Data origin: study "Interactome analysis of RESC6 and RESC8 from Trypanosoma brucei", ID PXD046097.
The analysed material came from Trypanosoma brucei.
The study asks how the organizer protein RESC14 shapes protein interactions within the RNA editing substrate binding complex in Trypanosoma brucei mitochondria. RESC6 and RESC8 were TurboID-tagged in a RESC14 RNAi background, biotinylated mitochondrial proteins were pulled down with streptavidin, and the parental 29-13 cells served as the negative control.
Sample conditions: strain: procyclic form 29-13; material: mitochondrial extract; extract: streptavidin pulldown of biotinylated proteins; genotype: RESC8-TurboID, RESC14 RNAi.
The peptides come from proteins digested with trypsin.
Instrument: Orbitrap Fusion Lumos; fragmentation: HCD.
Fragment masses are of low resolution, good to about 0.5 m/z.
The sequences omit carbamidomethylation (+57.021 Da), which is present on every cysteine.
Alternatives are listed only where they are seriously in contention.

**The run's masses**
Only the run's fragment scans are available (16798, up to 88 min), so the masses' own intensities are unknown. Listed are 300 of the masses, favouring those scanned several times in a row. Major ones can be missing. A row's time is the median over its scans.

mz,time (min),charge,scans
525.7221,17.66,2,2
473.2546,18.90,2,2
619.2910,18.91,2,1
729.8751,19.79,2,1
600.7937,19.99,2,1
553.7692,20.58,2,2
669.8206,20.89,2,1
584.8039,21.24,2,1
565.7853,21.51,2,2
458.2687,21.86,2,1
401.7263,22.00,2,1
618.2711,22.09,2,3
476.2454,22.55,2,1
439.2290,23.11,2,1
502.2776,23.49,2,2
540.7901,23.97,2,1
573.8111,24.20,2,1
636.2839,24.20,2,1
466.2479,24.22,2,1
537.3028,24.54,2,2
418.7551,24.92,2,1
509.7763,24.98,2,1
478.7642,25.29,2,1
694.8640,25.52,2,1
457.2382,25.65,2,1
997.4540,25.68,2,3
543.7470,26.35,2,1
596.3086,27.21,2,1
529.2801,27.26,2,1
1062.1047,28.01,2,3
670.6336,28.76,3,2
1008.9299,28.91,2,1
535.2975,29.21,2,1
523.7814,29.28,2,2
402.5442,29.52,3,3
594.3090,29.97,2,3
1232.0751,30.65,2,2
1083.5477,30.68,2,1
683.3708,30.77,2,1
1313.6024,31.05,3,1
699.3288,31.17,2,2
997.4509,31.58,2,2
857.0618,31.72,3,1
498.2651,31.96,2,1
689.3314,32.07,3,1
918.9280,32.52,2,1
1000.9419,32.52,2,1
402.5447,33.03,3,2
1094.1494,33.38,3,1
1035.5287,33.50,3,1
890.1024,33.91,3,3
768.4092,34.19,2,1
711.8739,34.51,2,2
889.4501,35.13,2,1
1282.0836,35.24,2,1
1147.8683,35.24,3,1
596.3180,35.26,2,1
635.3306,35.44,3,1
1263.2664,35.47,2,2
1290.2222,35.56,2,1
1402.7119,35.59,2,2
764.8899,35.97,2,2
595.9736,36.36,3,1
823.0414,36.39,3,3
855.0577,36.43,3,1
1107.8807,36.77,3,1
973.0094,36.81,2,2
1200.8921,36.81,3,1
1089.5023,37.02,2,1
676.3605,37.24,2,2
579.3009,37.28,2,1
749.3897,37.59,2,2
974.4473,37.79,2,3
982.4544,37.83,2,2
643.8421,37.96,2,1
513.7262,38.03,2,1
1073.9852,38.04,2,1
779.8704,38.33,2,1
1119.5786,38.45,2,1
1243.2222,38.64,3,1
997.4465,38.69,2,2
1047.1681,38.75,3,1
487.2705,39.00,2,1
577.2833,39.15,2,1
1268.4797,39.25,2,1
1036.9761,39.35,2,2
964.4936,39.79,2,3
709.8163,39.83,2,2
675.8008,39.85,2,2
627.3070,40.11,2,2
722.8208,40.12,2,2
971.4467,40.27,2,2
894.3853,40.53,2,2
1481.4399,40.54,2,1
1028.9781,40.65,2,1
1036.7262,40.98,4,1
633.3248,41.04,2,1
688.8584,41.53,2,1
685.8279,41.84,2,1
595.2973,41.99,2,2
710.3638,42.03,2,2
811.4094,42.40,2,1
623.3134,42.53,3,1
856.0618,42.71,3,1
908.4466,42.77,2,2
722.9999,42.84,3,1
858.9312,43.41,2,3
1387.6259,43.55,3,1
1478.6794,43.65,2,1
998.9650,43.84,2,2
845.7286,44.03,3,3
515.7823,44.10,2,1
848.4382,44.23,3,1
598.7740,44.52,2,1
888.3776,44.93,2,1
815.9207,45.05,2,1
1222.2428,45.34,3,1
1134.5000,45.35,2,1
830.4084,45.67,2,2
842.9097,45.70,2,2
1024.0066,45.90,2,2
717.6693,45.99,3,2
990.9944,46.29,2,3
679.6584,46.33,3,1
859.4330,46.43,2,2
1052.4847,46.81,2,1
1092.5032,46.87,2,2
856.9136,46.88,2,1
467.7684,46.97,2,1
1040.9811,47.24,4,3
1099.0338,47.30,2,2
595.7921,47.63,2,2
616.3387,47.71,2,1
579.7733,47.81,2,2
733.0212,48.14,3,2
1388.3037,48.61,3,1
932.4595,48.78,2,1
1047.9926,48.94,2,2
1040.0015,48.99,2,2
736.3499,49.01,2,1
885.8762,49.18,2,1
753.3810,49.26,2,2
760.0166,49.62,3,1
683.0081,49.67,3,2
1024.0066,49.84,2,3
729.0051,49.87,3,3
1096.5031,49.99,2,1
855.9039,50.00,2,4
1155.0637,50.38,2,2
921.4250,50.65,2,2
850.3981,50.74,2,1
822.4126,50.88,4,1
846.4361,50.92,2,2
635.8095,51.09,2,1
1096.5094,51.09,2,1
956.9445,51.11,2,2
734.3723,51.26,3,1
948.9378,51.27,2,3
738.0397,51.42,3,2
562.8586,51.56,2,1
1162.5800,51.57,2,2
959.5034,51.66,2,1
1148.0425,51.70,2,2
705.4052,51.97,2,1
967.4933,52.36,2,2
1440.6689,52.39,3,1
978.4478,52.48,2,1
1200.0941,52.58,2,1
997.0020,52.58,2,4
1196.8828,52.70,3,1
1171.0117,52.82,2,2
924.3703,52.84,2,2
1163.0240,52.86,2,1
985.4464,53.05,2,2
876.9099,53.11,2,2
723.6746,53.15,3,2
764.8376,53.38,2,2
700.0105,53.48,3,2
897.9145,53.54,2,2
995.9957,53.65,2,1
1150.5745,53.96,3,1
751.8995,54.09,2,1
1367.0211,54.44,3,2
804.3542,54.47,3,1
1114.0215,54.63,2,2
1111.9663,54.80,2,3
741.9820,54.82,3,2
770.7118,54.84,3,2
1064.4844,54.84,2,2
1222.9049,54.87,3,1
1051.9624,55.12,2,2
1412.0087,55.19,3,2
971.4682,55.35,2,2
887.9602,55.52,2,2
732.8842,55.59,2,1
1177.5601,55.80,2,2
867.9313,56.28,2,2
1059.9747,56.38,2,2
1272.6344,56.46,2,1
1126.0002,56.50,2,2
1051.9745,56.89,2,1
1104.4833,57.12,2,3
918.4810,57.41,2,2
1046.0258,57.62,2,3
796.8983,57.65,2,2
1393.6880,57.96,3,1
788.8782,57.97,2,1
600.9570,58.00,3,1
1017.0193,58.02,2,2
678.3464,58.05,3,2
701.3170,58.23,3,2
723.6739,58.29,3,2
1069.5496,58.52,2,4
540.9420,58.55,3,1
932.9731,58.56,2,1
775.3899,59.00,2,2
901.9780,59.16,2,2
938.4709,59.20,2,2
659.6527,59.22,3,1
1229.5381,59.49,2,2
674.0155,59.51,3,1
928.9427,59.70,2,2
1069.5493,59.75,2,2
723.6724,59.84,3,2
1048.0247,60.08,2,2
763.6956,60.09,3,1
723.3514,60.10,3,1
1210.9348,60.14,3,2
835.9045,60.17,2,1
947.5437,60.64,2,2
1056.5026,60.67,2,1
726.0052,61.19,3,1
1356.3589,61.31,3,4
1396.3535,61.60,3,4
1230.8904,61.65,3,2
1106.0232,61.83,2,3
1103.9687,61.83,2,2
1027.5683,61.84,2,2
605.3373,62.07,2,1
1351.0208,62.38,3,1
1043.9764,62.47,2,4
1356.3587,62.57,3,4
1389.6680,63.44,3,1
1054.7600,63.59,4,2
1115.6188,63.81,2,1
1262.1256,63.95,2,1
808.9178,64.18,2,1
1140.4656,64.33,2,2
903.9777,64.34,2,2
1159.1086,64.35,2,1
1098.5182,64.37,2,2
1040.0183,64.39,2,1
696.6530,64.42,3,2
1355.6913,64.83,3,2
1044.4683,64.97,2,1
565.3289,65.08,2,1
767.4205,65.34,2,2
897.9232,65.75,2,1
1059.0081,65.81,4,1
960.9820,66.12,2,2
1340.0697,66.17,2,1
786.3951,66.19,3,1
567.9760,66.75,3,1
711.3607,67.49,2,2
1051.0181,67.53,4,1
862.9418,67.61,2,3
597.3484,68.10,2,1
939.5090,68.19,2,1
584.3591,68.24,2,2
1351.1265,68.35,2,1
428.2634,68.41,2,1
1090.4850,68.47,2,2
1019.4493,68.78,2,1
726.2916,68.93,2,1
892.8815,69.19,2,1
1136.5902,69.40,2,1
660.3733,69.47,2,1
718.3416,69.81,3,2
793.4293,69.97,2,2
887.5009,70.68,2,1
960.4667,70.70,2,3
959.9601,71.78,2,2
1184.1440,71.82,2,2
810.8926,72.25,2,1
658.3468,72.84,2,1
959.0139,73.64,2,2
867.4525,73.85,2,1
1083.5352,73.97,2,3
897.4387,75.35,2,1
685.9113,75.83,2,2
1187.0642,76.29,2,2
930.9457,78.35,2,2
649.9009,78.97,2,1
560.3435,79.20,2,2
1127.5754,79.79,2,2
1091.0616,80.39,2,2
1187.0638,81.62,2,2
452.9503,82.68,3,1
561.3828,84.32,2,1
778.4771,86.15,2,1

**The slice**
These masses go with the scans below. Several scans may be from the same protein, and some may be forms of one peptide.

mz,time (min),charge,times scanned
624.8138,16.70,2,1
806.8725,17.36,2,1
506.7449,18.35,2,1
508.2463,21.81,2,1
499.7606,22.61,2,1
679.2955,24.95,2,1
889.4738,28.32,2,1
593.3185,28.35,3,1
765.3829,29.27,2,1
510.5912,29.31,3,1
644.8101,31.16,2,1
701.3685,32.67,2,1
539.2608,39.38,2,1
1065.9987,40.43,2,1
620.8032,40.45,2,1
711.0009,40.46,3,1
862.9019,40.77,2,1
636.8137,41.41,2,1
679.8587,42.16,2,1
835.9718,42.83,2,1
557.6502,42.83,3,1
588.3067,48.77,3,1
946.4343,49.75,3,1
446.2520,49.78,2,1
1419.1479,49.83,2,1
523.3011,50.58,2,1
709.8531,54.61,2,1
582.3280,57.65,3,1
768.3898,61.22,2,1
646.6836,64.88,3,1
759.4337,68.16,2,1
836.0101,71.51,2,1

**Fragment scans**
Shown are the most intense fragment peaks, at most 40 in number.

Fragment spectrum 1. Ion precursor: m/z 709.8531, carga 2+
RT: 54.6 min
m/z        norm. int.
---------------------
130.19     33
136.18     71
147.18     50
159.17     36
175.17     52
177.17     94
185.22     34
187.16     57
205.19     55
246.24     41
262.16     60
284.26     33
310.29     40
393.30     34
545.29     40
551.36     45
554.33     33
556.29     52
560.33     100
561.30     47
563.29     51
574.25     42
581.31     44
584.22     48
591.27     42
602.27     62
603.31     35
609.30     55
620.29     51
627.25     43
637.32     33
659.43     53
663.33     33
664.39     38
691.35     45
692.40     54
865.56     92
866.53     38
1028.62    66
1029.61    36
Assignments:
  147.18 y1+
  246.24 y2+
  393.30 y3+
  551.36 y5+
  664.39 y6+
  865.56 y9+
  1028.62 y10+
  205.19 b2+
  262.16 b3+
  554.33 b5+
  187.16 b2-H2O+
  177.17 a2+
  136.18 imm(Y)
  866.53 y9+ 13C
  1029.61 y10+ 13C
First choice: GFGEYGGSISAFVK, probability 0.99
Protein: Phytoene synthase (Tb11.01.1660, Q383T9)

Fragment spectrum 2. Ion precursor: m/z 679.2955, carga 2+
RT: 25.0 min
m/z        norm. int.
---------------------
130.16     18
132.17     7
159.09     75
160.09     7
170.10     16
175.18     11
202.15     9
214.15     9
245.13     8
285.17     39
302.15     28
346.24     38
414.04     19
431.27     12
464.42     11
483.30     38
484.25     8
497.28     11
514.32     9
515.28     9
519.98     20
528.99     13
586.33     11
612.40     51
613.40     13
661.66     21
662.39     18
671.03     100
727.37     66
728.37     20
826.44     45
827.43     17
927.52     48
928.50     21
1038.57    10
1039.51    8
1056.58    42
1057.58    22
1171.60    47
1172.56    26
Assignments:
  175.18 y1+
  346.24 y3+
  483.30 y4+
  612.40 y5+
  727.37 y6+
  826.44 y7+
  414.04 y7++
  927.52 y8+
  464.42 y8++
  1056.58 y9+
  528.99 y9++
  1171.60 y10+
  586.33 y10++
  302.15 b2+
  431.27 b3+
  1038.57 y9-H2O+
  519.98 y9-H2O++
  514.32 b4-H2O+
  515.28 b4-NH3+
  484.25 y4+ 13C
  613.40 y5+ 13C
  827.43 y7+ 13C
  928.50 y8+ 13C
  1057.58 y9+ 13C
  1172.56 y10+ 13C
First choice: WDETVDEHGNR, probability 0.99
Protein: Uncharacterized protein (TB927.1.4230, Q4GYF5)

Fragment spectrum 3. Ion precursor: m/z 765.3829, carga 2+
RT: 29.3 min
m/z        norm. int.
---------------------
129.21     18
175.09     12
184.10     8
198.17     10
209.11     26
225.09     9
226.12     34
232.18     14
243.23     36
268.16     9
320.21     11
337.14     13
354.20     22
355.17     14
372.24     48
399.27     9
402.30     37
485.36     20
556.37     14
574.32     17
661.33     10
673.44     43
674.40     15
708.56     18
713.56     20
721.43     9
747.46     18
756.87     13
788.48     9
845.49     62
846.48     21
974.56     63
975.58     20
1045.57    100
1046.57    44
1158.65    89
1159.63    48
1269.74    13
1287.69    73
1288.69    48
Assignments:
  175.09 y1+
  232.18 y2+
  402.30 y4+
  574.32 y6+
  673.44 y7+
  337.14 y7++
  788.48 y8+
  845.49 y9+
  974.56 y10+
  1045.57 y11+
  1158.65 y12+
  1287.69 y13+
  708.56 y14++
  243.23 b2+
  372.24 b3+
  485.36 b4+
  556.37 b5+
  1269.74 y13-H2O+
  225.09 b2-H2O+
  226.12 b2-NH3+
  354.20 b3-H2O+
  674.40 y7+ 13C
  846.48 y9+ 13C
  975.58 y10+ 13C
  1046.57 y11+ 13C
  1159.63 y12+ 13C
  1288.69 y13+ 13C
First choice: NKELAEGDVGDAVGR, probability 0.99
Protein: Uncharacterized protein (Tb11.47.0024, Q387C7)

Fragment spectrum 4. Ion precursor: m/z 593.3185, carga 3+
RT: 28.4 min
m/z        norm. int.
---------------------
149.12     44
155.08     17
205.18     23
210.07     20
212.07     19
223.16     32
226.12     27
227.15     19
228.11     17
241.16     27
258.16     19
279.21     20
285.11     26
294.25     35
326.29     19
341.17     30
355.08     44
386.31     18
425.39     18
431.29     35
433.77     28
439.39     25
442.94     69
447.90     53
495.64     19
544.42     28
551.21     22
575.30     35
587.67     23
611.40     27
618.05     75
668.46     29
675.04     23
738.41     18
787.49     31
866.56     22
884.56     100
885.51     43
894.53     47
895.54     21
Assignments:
  294.25 y2+
  431.29 y3+
  544.42 y4+
  787.49 y7+
  884.56 y8+
  442.94 y8++
  258.16 b2+
  386.31 b3+
  611.40 b5+
  668.46 b6+
  894.53 b8+
  447.90 b8++
  618.05 b12++
  433.77 y8-H2O++
  241.16 b2-NH3+
  866.56 y8-H2O+ or a8+
  587.67 p-H2O+++
  885.51 y8+ 13C
  895.54 b8+ 13C
First choice: TRKPQGPEPGADIHFK, probability 0.99
Protein: Chaperone protein DNAJ, putative (Tb09.211.0330, Q38EC6)

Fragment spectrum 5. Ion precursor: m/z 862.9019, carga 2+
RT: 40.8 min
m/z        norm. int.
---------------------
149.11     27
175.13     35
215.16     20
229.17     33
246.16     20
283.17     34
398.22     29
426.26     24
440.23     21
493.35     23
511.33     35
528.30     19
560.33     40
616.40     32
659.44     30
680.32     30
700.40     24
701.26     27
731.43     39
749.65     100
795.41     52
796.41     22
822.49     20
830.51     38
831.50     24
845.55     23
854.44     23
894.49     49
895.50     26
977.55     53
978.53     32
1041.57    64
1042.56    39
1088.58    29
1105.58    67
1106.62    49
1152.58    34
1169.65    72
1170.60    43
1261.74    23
Assignments:
  175.13 y1+
  680.32 y5+
  795.41 y6+
  894.49 y7+
  1041.57 y8+
  1169.65 y9+
  229.17 b2+
  831.50 b8+
  440.23 b5-NH3+
  528.30 a6+
  796.41 y6+ 13C
  895.50 y7+ 13C
  1042.56 y8+ 13C
  1170.60 y9+ 13C
First choice: LDGNGVQFVDM[Oxidation]QTER, probability 0.99
Protein: Uncharacterized protein (Tb11.47.0024, Q387C7)

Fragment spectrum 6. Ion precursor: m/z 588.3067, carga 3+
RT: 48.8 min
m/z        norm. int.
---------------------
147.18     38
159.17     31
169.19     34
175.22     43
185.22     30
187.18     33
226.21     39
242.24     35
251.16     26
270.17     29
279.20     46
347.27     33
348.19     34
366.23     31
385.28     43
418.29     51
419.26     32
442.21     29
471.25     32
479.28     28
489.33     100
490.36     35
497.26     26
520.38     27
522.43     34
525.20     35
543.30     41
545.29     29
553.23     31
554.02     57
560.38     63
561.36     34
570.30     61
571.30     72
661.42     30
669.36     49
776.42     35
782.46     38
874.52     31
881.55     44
Assignments:
  175.22 y1+
  347.27 y3+
  418.29 y4+
  489.33 y5+
  560.38 y6+
  661.42 y7+
  776.42 y8+
  242.24 b2+
  874.52 b8+
  490.36 y5+ 13C
First choice: KLGVDMTELDTAAAATR, probability 0.99
Protein: Uncharacterized protein (Tb11.47.0024, Q387C7)

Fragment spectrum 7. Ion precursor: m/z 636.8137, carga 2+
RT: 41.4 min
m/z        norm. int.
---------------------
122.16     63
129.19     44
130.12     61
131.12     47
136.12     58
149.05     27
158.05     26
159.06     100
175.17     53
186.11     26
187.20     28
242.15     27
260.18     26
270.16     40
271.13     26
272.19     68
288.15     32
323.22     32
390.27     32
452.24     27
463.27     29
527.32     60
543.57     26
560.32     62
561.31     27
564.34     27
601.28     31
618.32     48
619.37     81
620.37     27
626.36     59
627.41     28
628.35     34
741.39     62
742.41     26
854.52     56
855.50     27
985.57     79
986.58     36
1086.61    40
Assignments:
  175.17 y1+
  390.27 y3+
  527.32 y4+
  626.36 y5+
  741.39 y6+
  854.52 y7+
  985.57 y8+
  1086.61 y9+
  288.15 b2+
  158.05 y1-NH3+
  270.16 b2-H2O+
  260.18 a2+
  627.41 y5+ 13C
  742.41 y6+ 13C
  855.50 y7+ 13C
  986.58 y8+ 13C
First choice: WTMLDVHSQR, probability 0.99
Protein: Phytoene synthase (Tb11.01.1660, Q383T9)

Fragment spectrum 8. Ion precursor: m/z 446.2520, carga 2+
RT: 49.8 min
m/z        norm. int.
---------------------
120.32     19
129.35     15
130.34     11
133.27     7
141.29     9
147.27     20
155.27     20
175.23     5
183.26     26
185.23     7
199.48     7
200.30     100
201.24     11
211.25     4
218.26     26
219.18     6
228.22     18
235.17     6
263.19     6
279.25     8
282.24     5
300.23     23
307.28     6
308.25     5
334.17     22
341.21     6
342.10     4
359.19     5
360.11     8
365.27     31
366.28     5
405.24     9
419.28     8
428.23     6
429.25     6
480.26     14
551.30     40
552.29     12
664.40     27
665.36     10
Assignments:
  147.27 y1+
  218.26 y2+
  365.27 y3+
  480.26 y4+
  551.30 y5+
  664.40 y6+
  228.22 b2+
  341.21 b3+
  211.25 b2-NH3+
  200.30 a2+ or y2-H2O+
  366.28 y3+ 13C
  552.29 y5+ 13C
  665.36 y6+ 13C
First choice: NLIADFAK, probability 0.99
Protein: Chaperone protein DNAJ, putative (Tb09.211.0330, Q38EC6)

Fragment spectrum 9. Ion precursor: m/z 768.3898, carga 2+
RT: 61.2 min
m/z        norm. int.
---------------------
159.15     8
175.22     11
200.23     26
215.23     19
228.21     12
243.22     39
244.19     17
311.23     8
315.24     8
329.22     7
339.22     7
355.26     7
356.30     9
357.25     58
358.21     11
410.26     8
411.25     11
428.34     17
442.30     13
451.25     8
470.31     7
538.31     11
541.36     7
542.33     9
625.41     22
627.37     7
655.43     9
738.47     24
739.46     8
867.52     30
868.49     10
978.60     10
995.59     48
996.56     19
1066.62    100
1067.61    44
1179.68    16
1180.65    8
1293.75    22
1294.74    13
Assignments:
  175.22 y1+
  451.25 y3+
  538.31 y4+
  625.41 y5+
  738.47 y6+
  867.52 y7+
  995.59 y8+
  1066.62 y9+
  1179.68 y10+
  1293.75 y11+
  243.22 b2+
  357.25 b3+
  470.31 b4+
  541.36 b5+
  978.60 y8-NH3+
  339.22 b3-H2O+
  215.23 a2+
  329.22 a3+
  442.30 a4+
  358.21 b3+ 13C
  739.46 y6+ 13C
  868.49 y7+ 13C
  996.56 y8+ 13C
  1067.61 y9+ 13C
  1180.65 y10+ 13C
  1294.74 y11+ 13C
First choice: IENIAQELSSFER, probability 0.99
Protein: Uncharacterized protein (Tb11.47.0024, Q387C7)

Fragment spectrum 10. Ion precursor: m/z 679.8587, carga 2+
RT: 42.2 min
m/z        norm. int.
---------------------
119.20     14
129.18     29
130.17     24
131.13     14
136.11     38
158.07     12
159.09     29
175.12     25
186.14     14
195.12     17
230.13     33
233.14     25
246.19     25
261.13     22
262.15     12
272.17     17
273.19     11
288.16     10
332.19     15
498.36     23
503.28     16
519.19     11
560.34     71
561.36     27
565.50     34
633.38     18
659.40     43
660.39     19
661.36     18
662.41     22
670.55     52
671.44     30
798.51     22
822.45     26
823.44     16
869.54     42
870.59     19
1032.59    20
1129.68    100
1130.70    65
Assignments:
  175.12 y1+
  272.17 y2+
  498.36 y4+
  670.55 y6+
  798.51 y7+
  869.54 y8+
  1032.59 y9+
  1129.68 y10+
  565.50 y10++
  230.13 b2+
  561.36 b5+
  158.07 y1-NH3+
  136.11 imm(Y)
  870.59 y8+ 13C
  1130.70 y10+ 13C
First choice: TQPYAQGDLIPR, probability 0.99
Protein: NADH-ubiquinone oxidoreductase complex I subunit (Tb03.28C22.920, Q57WA2)

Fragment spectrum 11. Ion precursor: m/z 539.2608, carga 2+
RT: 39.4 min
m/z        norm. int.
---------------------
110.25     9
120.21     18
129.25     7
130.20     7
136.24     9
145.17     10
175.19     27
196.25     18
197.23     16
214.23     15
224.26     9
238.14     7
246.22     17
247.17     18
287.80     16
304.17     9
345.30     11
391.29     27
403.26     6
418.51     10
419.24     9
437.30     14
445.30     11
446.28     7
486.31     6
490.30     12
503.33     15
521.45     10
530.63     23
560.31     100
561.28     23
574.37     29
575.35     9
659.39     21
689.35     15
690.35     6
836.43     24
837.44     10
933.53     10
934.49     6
Assignments:
  175.19 y1+
  437.30 y3+
  574.37 y4+
  287.80 y4++
  689.35 y5+
  345.30 y5++
  836.43 y6+
  224.26 b2-H2O+
  486.31 b4-H2O+
  214.23 a2+
  530.63 p-H2O++
  110.25 imm(H)
  120.21 imm(F)
  575.35 y4+ 13C
  690.35 y5+ 13C
  837.44 y6+ 13C
First choice: QLFDHFDR, probability 0.90
Protein: Phytoene synthase (Tb11.01.1660, Q383T9)

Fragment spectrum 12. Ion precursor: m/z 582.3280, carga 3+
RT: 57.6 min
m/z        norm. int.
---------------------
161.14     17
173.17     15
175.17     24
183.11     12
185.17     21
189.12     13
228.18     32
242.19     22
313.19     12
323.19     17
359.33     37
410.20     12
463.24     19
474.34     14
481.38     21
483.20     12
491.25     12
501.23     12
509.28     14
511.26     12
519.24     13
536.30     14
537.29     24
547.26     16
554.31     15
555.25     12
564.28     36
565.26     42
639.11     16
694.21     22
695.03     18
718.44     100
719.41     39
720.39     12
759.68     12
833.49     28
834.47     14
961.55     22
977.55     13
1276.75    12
Assignments:
  175.17 y1+
  359.33 y3+
  474.34 y4+
  718.44 y6+
  833.49 y7+
  961.55 y8+
  481.38 y8++
  1276.75 y11+
  639.11 y11++
  759.68 y13++
  228.18 b3+
  323.19 b4-H2O+
  554.31 b11-NH3++ or b11-H2O++
  694.21 b13++ or y12-H2O++
  719.41 y6+ 13C
  834.47 y7+ 13C
First choice: AGVIQTTLKDPFDALR, probability 0.99
Protein: Uncharacterized protein (Tb11.47.0024, Q387C7)

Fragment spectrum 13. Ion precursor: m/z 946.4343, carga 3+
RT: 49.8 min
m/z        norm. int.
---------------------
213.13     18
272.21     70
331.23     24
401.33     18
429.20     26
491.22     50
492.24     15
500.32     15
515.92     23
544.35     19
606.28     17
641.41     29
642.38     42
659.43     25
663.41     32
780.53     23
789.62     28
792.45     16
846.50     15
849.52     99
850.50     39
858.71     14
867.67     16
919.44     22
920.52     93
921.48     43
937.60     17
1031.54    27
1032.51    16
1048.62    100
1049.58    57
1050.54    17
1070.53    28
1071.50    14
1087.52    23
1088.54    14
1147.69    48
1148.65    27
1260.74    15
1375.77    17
Assignments:
  272.21 y2+
  401.33 y3+
  500.32 y4+
  663.41 y5+
  792.45 y6+
  849.52 y7+
  920.52 y8+
  1048.62 y9+
  1147.69 y10+
  1260.74 y11+
  1375.77 y12+
  544.35 b5+
  659.43 b6+
  1087.52 b10+
  789.62 b14++
  1031.54 y9-NH3+
  642.38 b6-NH3+
  1070.53 b10-NH3+
  780.53 b14-H2O++
  641.41 b6-H2O+ or b12-H2O++
  850.50 y7+ 13C
  921.48 y8+ 13C
  1032.51 y9-NH3+ 13C
  1049.58 y9+ 13C
  1071.50 b10-NH3+ 13C
  1088.54 b10+ 13C
  1148.65 y10+ 13C
First choice: QGKETDPSEDPDYDLVQAGEYVEPR, probability 0.99
Protein: Uncharacterized protein (TB927.1.4230, Q4GYF5)

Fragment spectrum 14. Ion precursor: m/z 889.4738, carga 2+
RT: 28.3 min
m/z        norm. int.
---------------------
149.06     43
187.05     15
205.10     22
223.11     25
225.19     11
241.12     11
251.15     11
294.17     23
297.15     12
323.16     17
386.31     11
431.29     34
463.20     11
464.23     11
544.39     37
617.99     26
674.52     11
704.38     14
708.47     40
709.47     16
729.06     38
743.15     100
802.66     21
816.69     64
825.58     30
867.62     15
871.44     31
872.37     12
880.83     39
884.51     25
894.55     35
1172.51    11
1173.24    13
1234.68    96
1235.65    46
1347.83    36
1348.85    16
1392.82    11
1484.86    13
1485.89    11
Same neutral mass as scan 4, at another charge and at about the same time. Shared peaks include that scan's b3+, b8+, b12++, y2+, y3+, y4+ and y8+.
Assignments:
  294.17 y2+
  431.29 y3+
  544.39 y4+
  884.51 y8+
  1392.82 y13+
  386.31 b3+
  894.55 b8+
  1234.68 b12+
  617.99 b12++
  1347.83 b13+
  674.52 b13++
  1484.86 b14+
  743.15 b14++
  816.69 b15++
  241.12 b2-NH3+
  880.83 p-H2O++
  1235.65 b12+ 13C
  1348.85 b13+ 13C
  1485.89 b14+ 13C
First choice: TRKPQGPEPGADIHFK, probability 0.90
Protein: Chaperone protein DNAJ, putative (Tb09.211.0330, Q38EC6)

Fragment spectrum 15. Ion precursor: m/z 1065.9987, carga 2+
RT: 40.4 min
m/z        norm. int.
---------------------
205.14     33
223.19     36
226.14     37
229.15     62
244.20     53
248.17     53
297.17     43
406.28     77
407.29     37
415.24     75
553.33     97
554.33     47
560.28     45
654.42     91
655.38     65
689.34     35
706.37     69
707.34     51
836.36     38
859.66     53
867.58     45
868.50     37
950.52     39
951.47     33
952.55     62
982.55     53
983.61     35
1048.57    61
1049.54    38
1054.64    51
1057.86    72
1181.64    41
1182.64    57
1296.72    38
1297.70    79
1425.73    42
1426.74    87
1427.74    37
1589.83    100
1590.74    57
Assignments:
  248.17 y2+
  406.28 y4+
  553.33 y5+
  654.42 y6+
  867.58 y8+
  982.55 y9+
  1181.64 y11+
  1296.72 y12+
  1425.73 y13+
  229.15 b2+
  415.24 b4+
  706.37 b6+
  950.52 b8+
  689.34 b6-NH3+
  554.33 y5+ 13C
  983.61 y9+ 13C
First choice: LDADKYEDQADNVTFGTTK, probability 0.99
Protein: Uncharacterized protein (Tb11.47.0024, Q387C7)

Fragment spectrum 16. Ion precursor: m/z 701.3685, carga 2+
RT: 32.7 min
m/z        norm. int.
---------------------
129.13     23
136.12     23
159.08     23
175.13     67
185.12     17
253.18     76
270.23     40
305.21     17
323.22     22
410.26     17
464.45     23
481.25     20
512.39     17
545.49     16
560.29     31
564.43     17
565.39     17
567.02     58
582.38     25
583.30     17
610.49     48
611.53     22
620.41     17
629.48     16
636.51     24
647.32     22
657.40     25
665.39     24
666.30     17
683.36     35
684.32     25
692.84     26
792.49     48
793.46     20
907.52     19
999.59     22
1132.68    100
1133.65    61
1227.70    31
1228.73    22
Assignments:
  175.13 y1+
  323.22 y6++
  792.49 y7+
  907.52 y8+
  1132.68 y10+
  567.02 y10++
  270.23 b2+
  610.49 b5+
  999.59 b9+
  1227.70 b11+
  253.18 b2-NH3+
  582.38 a5+
  611.53 b5+ 13C
  793.46 y7+ 13C
  1133.65 y10+ 13C
  1228.73 b11+ 13C
First choice: IRPQDFNGAVER, probability 0.99
Protein: Uncharacterized protein (TB927.1.4230, Q4GYF5)

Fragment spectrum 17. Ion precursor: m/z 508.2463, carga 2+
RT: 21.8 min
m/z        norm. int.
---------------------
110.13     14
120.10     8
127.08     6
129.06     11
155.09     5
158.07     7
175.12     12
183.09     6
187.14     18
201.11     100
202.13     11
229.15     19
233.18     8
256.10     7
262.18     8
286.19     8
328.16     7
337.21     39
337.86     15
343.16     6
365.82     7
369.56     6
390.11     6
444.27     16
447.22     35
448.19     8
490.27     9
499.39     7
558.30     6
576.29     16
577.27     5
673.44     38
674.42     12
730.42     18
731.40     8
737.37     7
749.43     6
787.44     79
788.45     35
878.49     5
Assignments:
  175.12 y1+
  262.18 y2+
  390.11 y3+
  447.22 y4+
  576.29 y5+
  673.44 y6+
  337.21 y6++
  730.42 y7+
  365.82 y7++
  787.44 y8+
  229.15 b2+
  286.19 b3+
  343.16 b4+
  158.07 y1-NH3+
  558.30 y5-H2O+
  328.16 y6-H2O++
  737.37 b8-NH3+
  201.11 a2+
  499.39 p-H2O++
  448.19 y4+ 13C
  577.27 y5+ 13C
  674.42 y6+ 13C
  731.40 y7+ 13C
  788.45 y8+ 13C
First choice: DLGGPEGQSR, probability 0.99
Protein: Phytoene synthase (Tb11.01.1660, Q383T9)

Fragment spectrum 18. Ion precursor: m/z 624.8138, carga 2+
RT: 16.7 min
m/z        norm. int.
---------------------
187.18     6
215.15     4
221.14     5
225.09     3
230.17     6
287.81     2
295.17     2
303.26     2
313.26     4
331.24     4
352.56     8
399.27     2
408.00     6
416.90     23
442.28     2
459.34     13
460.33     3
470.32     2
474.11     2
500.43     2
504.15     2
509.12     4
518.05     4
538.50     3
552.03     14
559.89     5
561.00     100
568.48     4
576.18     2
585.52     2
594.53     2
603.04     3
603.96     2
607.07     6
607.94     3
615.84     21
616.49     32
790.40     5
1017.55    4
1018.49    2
Assignments:
  303.26 y2+
  459.34 y3+
  416.90 y6++
  568.48 y9++
  215.15 b2+
  790.40 b7+
  552.03 b9++
  442.28 y3-NH3+
  1017.55 y8-NH3+
  399.27 b4-H2O+
  187.18 a2+
  615.84 p-H2O++
  460.33 y3+ 13C
  1018.49 y8-NH3+ 13C
First choice: LTSDEEDRRK, probability 0.99
Protein: Uncharacterized protein (Tb11.47.0024, Q387C7)

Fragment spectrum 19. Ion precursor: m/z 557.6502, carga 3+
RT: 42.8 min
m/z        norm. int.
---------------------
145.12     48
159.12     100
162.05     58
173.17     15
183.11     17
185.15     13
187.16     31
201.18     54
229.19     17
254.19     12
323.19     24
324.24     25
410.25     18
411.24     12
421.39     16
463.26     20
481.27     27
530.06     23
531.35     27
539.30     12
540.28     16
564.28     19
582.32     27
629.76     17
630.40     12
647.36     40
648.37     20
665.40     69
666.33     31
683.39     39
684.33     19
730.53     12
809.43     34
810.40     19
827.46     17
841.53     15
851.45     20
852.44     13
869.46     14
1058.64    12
Assignments:
  531.35 y5+
  730.53 y7+
  1058.64 y10+
  530.06 y10++
  629.76 y12++
  665.40 y13++
  229.19 b2+
  841.53 y8-NH3+
  201.18 a2+
First choice: EVLASLAEQAKPVTSK, probability 0.90
Protein: Chaperonin Hsp60, mitochondrial, putative (Tb11.01.6680, Q381T1)

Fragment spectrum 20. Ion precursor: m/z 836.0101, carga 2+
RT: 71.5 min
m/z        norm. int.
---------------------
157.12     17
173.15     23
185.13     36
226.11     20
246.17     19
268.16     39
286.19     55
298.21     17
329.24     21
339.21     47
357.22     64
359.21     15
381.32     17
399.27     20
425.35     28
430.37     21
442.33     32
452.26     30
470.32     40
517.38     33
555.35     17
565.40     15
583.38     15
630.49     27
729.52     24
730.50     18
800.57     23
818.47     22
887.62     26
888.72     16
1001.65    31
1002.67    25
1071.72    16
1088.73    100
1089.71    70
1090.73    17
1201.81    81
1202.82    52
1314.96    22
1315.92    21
Assignments:
  246.17 y2+
  359.21 y3+
  430.37 y4+
  517.38 y5+
  630.49 y6+
  729.52 y7+
  800.57 y8+
  887.62 y9+
  1001.65 y10+
  1088.73 y11+
  1201.81 y12+
  1314.96 y13+
  185.13 b2+
  286.19 b3+
  357.22 b4+
  470.32 b5+
  583.38 b6+
  1071.72 y11-NH3+
  268.16 b3-H2O+
  339.21 b4-H2O+
  452.26 b5-H2O+
  565.40 b6-H2O+
  157.12 a2+
  329.24 a4+
  442.33 a5+
  555.35 a6+
  888.72 y9+ 13C
  1002.67 y10+ 13C
  1089.71 y11+ 13C
  1202.82 y12+ 13C
  1315.92 y13+ 13C
First choice: LATALLSNSAVLSAIVK, probability 0.99
Protein: Uncharacterized protein (Tb11.47.0024, Q387C7)

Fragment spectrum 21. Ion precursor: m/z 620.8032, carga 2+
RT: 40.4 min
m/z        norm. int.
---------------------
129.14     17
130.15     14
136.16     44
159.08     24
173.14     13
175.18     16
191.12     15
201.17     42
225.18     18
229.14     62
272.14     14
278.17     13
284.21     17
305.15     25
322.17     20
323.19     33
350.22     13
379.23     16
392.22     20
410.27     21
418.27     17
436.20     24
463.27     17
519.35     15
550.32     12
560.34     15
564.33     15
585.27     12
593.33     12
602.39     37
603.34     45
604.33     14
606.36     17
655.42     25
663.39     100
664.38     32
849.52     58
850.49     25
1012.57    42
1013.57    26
Assignments:
  175.18 y1+
  519.35 y5+
  606.36 y6+
  663.39 y7+
  849.52 y8+
  1012.57 y9+
  229.14 b2+
  392.22 b3+
  560.34 b4-H2O+
  201.17 a2+
  550.32 a4+
  136.16 imm(Y)
  159.08 imm(W)
  664.38 y7+ 13C
  850.49 y8+ 13C
  1013.57 y9+ 13C
First choice: VEYWGSSVTGR, probability 0.99
Protein: NADH-ubiquinone oxidoreductase complex I subunit (Tb03.28C22.920, Q57WA2)

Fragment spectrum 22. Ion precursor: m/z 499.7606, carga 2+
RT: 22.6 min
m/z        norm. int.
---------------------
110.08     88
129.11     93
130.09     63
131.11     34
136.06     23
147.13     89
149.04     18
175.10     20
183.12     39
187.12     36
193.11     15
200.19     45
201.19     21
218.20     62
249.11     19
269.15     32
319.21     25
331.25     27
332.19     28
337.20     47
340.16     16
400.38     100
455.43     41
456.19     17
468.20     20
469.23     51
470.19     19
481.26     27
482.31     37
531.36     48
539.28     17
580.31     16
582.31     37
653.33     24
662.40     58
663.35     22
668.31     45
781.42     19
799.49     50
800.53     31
Assignments:
  147.13 y1+
  218.20 y2+
  331.25 y3+
  531.36 y5+
  662.40 y6+
  799.49 y7+
  400.38 y7++
  200.19 b2+
  337.20 b3+
  468.20 b4+
  539.28 b5+
  668.31 b6+
  781.42 b7+
  129.11 y1-H2O+
  183.12 b2-NH3+
  319.21 b3-H2O+
  110.08 imm(H)
  663.35 y6+ 13C
  800.53 y7+ 13C
First choice: AQHMAEIAK, probability 0.99
Protein: Phytoene synthase (Tb11.01.1660, Q383T9)

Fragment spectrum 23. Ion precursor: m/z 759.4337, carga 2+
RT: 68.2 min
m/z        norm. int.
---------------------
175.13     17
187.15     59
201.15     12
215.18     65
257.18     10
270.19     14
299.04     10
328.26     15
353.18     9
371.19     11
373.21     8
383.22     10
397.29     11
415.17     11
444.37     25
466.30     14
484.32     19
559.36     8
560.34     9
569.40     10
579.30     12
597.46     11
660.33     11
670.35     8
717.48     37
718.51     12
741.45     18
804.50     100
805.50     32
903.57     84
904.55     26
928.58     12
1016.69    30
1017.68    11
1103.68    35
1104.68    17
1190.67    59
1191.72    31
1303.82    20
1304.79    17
Assignments:
  175.13 y1+
  373.21 y3+
  444.37 y4+
  559.36 y5+
  660.33 y6+
  717.48 y7+
  804.50 y8+
  903.57 y9+
  1016.69 y10+
  1103.68 y11+
  1190.67 y12+
  1303.82 y13+
  215.18 b2+
  328.26 b3+
  257.18 y2-NH3+
  397.29 b4-H2O+
  484.32 b5-H2O+
  597.46 b6-H2O+
  187.15 a2+
  718.51 y7+ 13C
  805.50 y8+ 13C
  904.55 y9+ 13C
  1017.68 y10+ 13C
  1104.68 y11+ 13C
  1191.72 y12+ 13C
  1304.79 y13+ 13C
First choice: TLLSSLVSGTDAVVR, probability 0.99
Protein: Uncharacterized protein (Tb11.47.0024, Q387C7)

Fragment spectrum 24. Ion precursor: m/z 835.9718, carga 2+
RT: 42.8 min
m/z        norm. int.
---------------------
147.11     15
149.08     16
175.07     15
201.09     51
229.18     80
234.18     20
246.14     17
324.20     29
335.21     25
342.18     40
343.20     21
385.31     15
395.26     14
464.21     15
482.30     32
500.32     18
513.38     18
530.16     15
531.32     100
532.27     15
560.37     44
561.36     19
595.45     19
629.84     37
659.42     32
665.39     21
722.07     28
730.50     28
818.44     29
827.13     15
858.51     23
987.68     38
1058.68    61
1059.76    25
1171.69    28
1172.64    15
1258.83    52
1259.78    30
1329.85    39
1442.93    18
The same neutral mass as scan 19, at another charge and at about the same time. The peaks in common include that scan's b2+, y5+, y7+, y10+, y10++, y12++ and y13++.
Assignments:
  147.11 y1+
  234.18 y2+
  335.21 y3+
  531.32 y5+
  659.42 y6+
  730.50 y7+
  858.51 y8+
  987.68 y9+
  1058.68 y10+
  530.16 y10++
  1171.69 y11+
  1258.83 y12+
  629.84 y12++
  1329.85 y13+
  665.39 y13++
  1442.93 y14+
  722.07 y14++
  229.18 b2+
  342.18 b3+
  500.32 b5+
  513.38 y5-H2O+
  324.20 b3-H2O+
  395.26 b4-H2O+
  482.30 b5-H2O+
  595.45 b6-H2O+
  201.09 a2+
  385.31 a4+
  827.13 p-H2O++
  532.27 y5+ 13C
  1059.76 y10+ 13C
  1172.64 y11+ 13C
  1259.78 y12+ 13C
First choice: EVLASLAEQAKPVTSK, probability 0.99
Protein: Chaperonin Hsp60, mitochondrial, putative (Tb11.01.6680, Q381T1)

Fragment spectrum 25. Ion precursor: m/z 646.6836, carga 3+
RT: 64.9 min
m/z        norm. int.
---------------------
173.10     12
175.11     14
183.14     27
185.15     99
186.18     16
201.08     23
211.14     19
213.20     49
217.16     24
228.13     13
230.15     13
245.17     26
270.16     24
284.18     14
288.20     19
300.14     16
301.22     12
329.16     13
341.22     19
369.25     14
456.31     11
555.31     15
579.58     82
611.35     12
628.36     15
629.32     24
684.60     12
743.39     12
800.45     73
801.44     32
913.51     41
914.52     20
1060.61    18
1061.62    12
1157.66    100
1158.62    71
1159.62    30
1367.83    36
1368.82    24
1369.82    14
Assignments:
  175.11 y1+
  369.25 y3+
  555.31 y4+
  743.39 y6+
  800.45 y7+
  913.51 y8+
  1060.61 y9+
  1157.66 y10+
  579.58 y10++
  1367.83 y12+
  684.60 y12++
  213.20 b2+
  284.18 b3+
  185.15 a2+ or y3++
  801.44 y7+ 13C
  914.52 y8+ 13C
  1061.62 y9+ 13C
  1158.62 y10+ 13C
  1368.82 y12+ 13C
First choice: LVAESAPLPFIGTSWGHR, probability 0.99
Protein: Phytoene synthase (Tb11.01.1660, Q383T9)

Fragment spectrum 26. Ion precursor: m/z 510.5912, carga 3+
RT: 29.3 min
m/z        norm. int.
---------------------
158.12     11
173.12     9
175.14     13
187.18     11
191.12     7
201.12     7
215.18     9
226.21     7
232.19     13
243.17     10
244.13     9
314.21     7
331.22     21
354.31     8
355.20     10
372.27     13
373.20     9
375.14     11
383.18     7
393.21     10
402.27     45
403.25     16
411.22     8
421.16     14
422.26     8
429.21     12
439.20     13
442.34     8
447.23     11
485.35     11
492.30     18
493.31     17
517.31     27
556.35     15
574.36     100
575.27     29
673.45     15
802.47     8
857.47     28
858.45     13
Same neutral mass as scan 3, in a different charge state and at about the same time. Recurring here: scan 3's b2+, b3+, b4+, y1+, y2+, y4+, y6+ and y7+.
Assignments:
  175.14 y1+
  232.19 y2+
  331.22 y3+
  402.27 y4+
  517.31 y5+
  574.36 y6+
  673.45 y7+
  243.17 b2+
  372.27 b3+
  485.35 b4+
  857.47 b8+
  429.21 b8++
  158.12 y1-NH3+
  314.21 y3-NH3+
  226.21 b2-NH3+
  354.31 b3-H2O+
  355.20 b3-NH3+
  215.18 a2+ or y2-NH3+
  556.35 b5+ or y6-H2O+
  403.25 y4+ 13C
  575.27 y6+ 13C
  858.45 b8+ 13C
First choice: NKELAEGDVGDAVGR, probability 0.99
Protein: Uncharacterized protein (Tb11.47.0024, Q387C7)

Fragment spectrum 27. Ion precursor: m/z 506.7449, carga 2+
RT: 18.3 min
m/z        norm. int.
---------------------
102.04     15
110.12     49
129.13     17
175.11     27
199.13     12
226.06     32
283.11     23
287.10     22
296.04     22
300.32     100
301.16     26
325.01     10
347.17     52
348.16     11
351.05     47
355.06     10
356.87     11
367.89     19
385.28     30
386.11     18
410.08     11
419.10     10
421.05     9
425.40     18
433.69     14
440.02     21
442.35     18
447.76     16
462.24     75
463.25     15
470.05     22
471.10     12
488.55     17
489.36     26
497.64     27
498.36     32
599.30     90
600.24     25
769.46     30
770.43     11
Assignments:
  175.11 y1+
  347.17 y3+
  462.24 y4+
  599.30 y5+
  300.32 y5++
  356.87 y6++
  769.46 y7+
  385.28 y7++
  442.35 y8++
  301.16 b3+
  226.06 b2-H2O+
  283.11 b3-H2O+
  102.04 a1+
  497.64 p-H2O++
  110.12 imm(H)
  463.25 y4+ 13C
  600.24 y5+ 13C
  770.43 y7+ 13C
First choice: ENGLHDTAR, probability 0.99
Protein: Uncharacterized protein (Tb11.47.0024, Q387C7)

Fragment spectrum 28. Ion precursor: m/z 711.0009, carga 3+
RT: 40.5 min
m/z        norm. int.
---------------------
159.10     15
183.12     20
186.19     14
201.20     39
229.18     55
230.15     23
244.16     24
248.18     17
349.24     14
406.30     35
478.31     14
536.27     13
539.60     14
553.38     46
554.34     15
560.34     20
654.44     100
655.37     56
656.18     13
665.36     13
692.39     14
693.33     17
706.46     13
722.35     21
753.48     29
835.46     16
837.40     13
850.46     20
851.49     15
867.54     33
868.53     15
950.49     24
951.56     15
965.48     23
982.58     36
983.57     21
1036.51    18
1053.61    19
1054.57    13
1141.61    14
Same neutral mass as scan 15, at another charge and at about the same time. Recurring here: scan 15's b6+, b8+, y2+, y4+, y5+, y6+, y8+ and y9+.
Assignments:
  248.18 y2+
  349.24 y3+
  406.30 y4+
  553.38 y5+
  654.44 y6+
  753.48 y7+
  867.54 y8+
  982.58 y9+
  1053.61 y10+
  229.18 b2+
  706.46 b6+
  835.46 b7+
  950.49 b8+
  536.27 y5-NH3+
  965.48 y9-NH3+
  201.20 a2+
  554.34 y5+ 13C
  655.37 y6+ 13C
  868.53 y8+ 13C
  951.56 b8+ 13C
  983.57 y9+ 13C
  1054.57 y10+ 13C
First choice: LDADKYEDQADNVTFGTTK, probability 0.99
Protein: Uncharacterized protein (Tb11.47.0024, Q387C7)

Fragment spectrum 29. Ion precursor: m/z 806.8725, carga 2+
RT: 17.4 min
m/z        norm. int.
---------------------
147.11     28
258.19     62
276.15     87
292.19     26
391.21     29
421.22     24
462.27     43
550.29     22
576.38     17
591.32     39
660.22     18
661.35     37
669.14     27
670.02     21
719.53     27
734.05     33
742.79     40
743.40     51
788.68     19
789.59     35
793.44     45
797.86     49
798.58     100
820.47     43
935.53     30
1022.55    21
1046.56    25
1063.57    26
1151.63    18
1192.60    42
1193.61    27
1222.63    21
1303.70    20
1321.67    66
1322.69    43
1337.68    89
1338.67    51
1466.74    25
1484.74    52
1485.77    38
Assignments:
  147.11 y1+
  276.15 y2+
  391.21 y3+
  462.27 y4+
  591.32 y5+
  719.53 y6+
  820.47 y7+
  935.53 y8+
  1063.57 y9+
  1192.60 y10+
  1321.67 y11+
  1484.74 y12+
  742.79 y12++
  292.19 b2+
  421.22 b3+
  550.29 b4+
  793.44 b6+
  1022.55 b8+
  1151.63 b9+
  576.38 b9++
  1222.63 b10+
  1337.68 b11+
  1466.74 b12+
  258.19 y2-H2O+
  1046.56 y9-NH3+
  1303.70 y11-H2O+
  661.35 b5-NH3+ or y11++
  734.05 b12++ or y12-H2O++
  797.86 p-H2O++
  1193.61 y10+ 13C
  1322.69 y11+ 13C
  1338.67 b11+ 13C
  1485.77 y12+ 13C
First choice: KYEEQDTKEADEK, probability 0.99
Protein: Uncharacterized protein (TB927.1.4230, Q4GYF5)

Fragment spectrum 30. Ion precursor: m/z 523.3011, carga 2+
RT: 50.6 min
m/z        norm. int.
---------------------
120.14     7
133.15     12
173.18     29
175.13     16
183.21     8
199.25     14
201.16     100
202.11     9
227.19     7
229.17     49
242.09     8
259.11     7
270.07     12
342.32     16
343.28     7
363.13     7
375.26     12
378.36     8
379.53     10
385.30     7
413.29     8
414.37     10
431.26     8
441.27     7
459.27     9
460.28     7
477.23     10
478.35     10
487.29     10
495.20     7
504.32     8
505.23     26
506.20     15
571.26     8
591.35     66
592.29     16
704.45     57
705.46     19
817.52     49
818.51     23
Assignments:
  175.13 y1+
  375.26 y3+
  504.32 y4+
  591.35 y5+
  704.45 y6+
  817.52 y7+
  229.17 b2+
  342.32 b3+
  259.11 y2-NH3+
  487.29 y4-NH3+
  201.16 a2+
  592.29 y5+ 13C
  705.46 y6+ 13C
  818.51 y7+ 13C
First choice: DILLSEVTR, probability 0.99
Protein: Uncharacterized protein (Tb08.28A12.190, Q57WL3)

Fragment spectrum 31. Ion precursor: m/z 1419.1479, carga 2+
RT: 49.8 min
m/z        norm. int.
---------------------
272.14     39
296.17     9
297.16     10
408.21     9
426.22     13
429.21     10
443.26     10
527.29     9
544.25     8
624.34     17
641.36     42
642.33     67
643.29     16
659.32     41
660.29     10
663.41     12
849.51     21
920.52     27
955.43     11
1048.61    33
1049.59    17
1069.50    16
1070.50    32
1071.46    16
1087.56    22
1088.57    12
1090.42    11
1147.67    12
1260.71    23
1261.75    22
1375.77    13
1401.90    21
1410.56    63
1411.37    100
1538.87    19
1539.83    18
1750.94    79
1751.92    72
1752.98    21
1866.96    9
Same neutral mass as scan 13, at another charge and at about the same time. The peaks in common include that scan's y2+, y5+, y7+, y8+, y9+, y10+, y11+ and y12+.
Assignments:
  272.14 y2+
  663.41 y5+
  849.51 y7+
  920.52 y8+
  1048.61 y9+
  1147.67 y10+
  1260.71 y11+
  1375.77 y12+
  1538.87 y13+
  1750.94 y15+
  1090.42 y19++
  443.26 b4+
  544.25 b5+
  659.32 b6+
  1087.56 b10+
  296.17 b3-H2O+
  297.16 b3-NH3+
  426.22 b4-NH3+
  527.29 b5-NH3+
  641.36 b6-H2O+
  642.33 b6-NH3+
  955.43 b9-NH3+
  1069.50 b10-H2O+
  1070.50 b10-NH3+
  1410.56 p-H2O++
  643.29 b6-NH3+ 13C
  660.29 b6+ 13C
  1049.59 y9+ 13C
  1071.46 b10-NH3+ 13C
  1088.57 b10+ 13C
  1261.75 y11+ 13C
  1539.83 y13+ 13C
  1751.92 y15+ 13C
First choice: QGKETDPSEDPDYDLVQAGEYVEPR, probability 0.99
Protein: Uncharacterized protein (TB927.1.4230, Q4GYF5)

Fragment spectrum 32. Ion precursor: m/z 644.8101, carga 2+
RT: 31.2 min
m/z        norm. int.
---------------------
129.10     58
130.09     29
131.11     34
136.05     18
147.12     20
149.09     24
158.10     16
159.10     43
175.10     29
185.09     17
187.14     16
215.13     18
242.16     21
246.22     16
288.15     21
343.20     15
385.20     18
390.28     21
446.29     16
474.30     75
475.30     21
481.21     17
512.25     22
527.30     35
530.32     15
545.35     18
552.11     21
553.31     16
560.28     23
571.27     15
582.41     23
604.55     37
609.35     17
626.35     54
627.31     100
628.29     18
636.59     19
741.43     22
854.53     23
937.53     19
Against scan 7, this peptide measures about 15.99 Da heavier. Shared peaks include scan 7's b2+, y1+, y3+, y4+, y5+, y6+ and y7+.
Assignments:
  175.10 y1+
  390.28 y3+
  527.30 y4+
  626.35 y5+
  741.43 y6+
  854.53 y7+
  288.15 b2+
  158.10 y1-NH3+
  609.35 y5-NH3+
  530.32 b4-H2O+
First choice: WTM[Oxidation]LDVHSQR, probability 0.99
Protein: Phytoene synthase (Tb11.01.1660, Q383T9)

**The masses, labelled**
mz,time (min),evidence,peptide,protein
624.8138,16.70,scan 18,LTSDEEDRRK,Uncharacterized protein (Q387C7)
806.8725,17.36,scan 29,KYEEQDTKEADEK,Uncharacterized protein (Q4GYF5)
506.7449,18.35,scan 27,ENGLHDTAR,Uncharacterized protein (Q387C7)
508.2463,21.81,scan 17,DLGGPEGQSR,Phytoene synthase (Q383T9)
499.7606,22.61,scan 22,AQHMAEIAK,Phytoene synthase (Q383T9)
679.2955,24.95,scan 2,WDETVDEHGNR,Uncharacterized protein (Q4GYF5)
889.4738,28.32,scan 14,TRKPQGPEPGADIHFK,"Chaperone protein DNAJ, putative (Q38EC6)"
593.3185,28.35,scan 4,TRKPQGPEPGADIHFK,"Chaperone protein DNAJ, putative (Q38EC6)"
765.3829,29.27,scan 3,NKELAEGDVGDAVGR,Uncharacterized protein (Q387C7)
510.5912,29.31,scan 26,NKELAEGDVGDAVGR,Uncharacterized protein (Q387C7)
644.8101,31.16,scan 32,WTM[Oxidation]LDVHSQR,Phytoene synthase (Q383T9)
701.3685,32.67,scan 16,IRPQDFNGAVER,Uncharacterized protein (Q4GYF5)
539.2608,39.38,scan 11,QLFDHFDR,Phytoene synthase (Q383T9)
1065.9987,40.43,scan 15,LDADKYEDQADNVTFGTTK,Uncharacterized protein (Q387C7)
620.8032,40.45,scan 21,VEYWGSSVTGR,Tb03.28C22.920
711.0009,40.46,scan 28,LDADKYEDQADNVTFGTTK,Uncharacterized protein (Q387C7)
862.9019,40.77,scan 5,LDGNGVQFVDM[Oxidation]QTER,Uncharacterized protein (Q387C7)
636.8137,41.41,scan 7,WTMLDVHSQR,Phytoene synthase (Q383T9)
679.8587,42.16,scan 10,TQPYAQGDLIPR,Tb03.28C22.920
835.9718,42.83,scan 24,EVLASLAEQAKPVTSK,"Chaperonin Hsp60, mitochondrial, putative (Q381T1)"
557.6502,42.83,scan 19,EVLASLAEQAKPVTSK,"Chaperonin Hsp60, mitochondrial, putative (Q381T1)"
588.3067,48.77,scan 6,KLGVDMTELDTAAAATR,Uncharacterized protein (Q387C7)
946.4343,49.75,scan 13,QGKETDPSEDPDYDLVQAGEYVEPR,Uncharacterized protein (Q4GYF5)
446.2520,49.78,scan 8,NLIADFAK,"Chaperone protein DNAJ, putative (Q38EC6)"
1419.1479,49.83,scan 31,QGKETDPSEDPDYDLVQAGEYVEPR,Uncharacterized protein (Q4GYF5)
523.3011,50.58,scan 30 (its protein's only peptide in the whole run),DILLSEVTR,Tb08.28A12.190 (rests on one peptide)
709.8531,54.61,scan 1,GFGEYGGSISAFVK,Phytoene synthase (Q383T9)
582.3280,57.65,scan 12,AGVIQTTLKDPFDALR,Uncharacterized protein (Q387C7)
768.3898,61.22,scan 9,IENIAQELSSFER,Uncharacterized protein (Q387C7)
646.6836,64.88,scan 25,LVAESAPLPFIGTSWGHR,Phytoene synthase (Q383T9)
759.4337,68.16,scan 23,TLLSSLVSGTDAVVR,Uncharacterized protein (Q387C7)
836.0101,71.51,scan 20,LATALLSNSAVLSAIVK,Uncharacterized protein (Q387C7)

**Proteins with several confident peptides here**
- Scans 1, 7, 11, 17, 22, 25 and 32: 6 peptides of Phytoene synthase (Tb11.01.1660, Q383T9). These scans cover residues 42-55, 85-93, 163-172, 265-274, 350-357 and 523-540 of its 553 residues.
- Scans 2, 13, 16, 29 and 31: 4 peptides of Uncharacterized protein (TB927.1.4230, Q4GYF5). These scans cover residues 158-168, 258-269, 280-304 and 363-375 of its 426 residues.
- Scans 3, 5, 6, 9, 12, 15, 18, 20, 23, 26, 27 and 28: 10 peptides of Uncharacterized protein (Tb11.47.0024, Q387C7). These scans cover residues 175-184, 398-406, 417-431, 440-454, 487-503, 545-557, 567-583, 615-630, 717-731 and 748-766 of its 874 residues.
- Scans 4, 8 and 14: 2 peptides of Chaperone protein DNAJ, putative (Tb09.211.0330, Q38EC6). These scans cover residues 68-83 and 302-309 of its 334 residues.
- Scans 10 and 21: 2 peptides of NADH-ubiquinone oxidoreductase complex I subunit (Tb03.28C22.920, Q57WA2). These scans cover residues 23-45 of its 264 residues.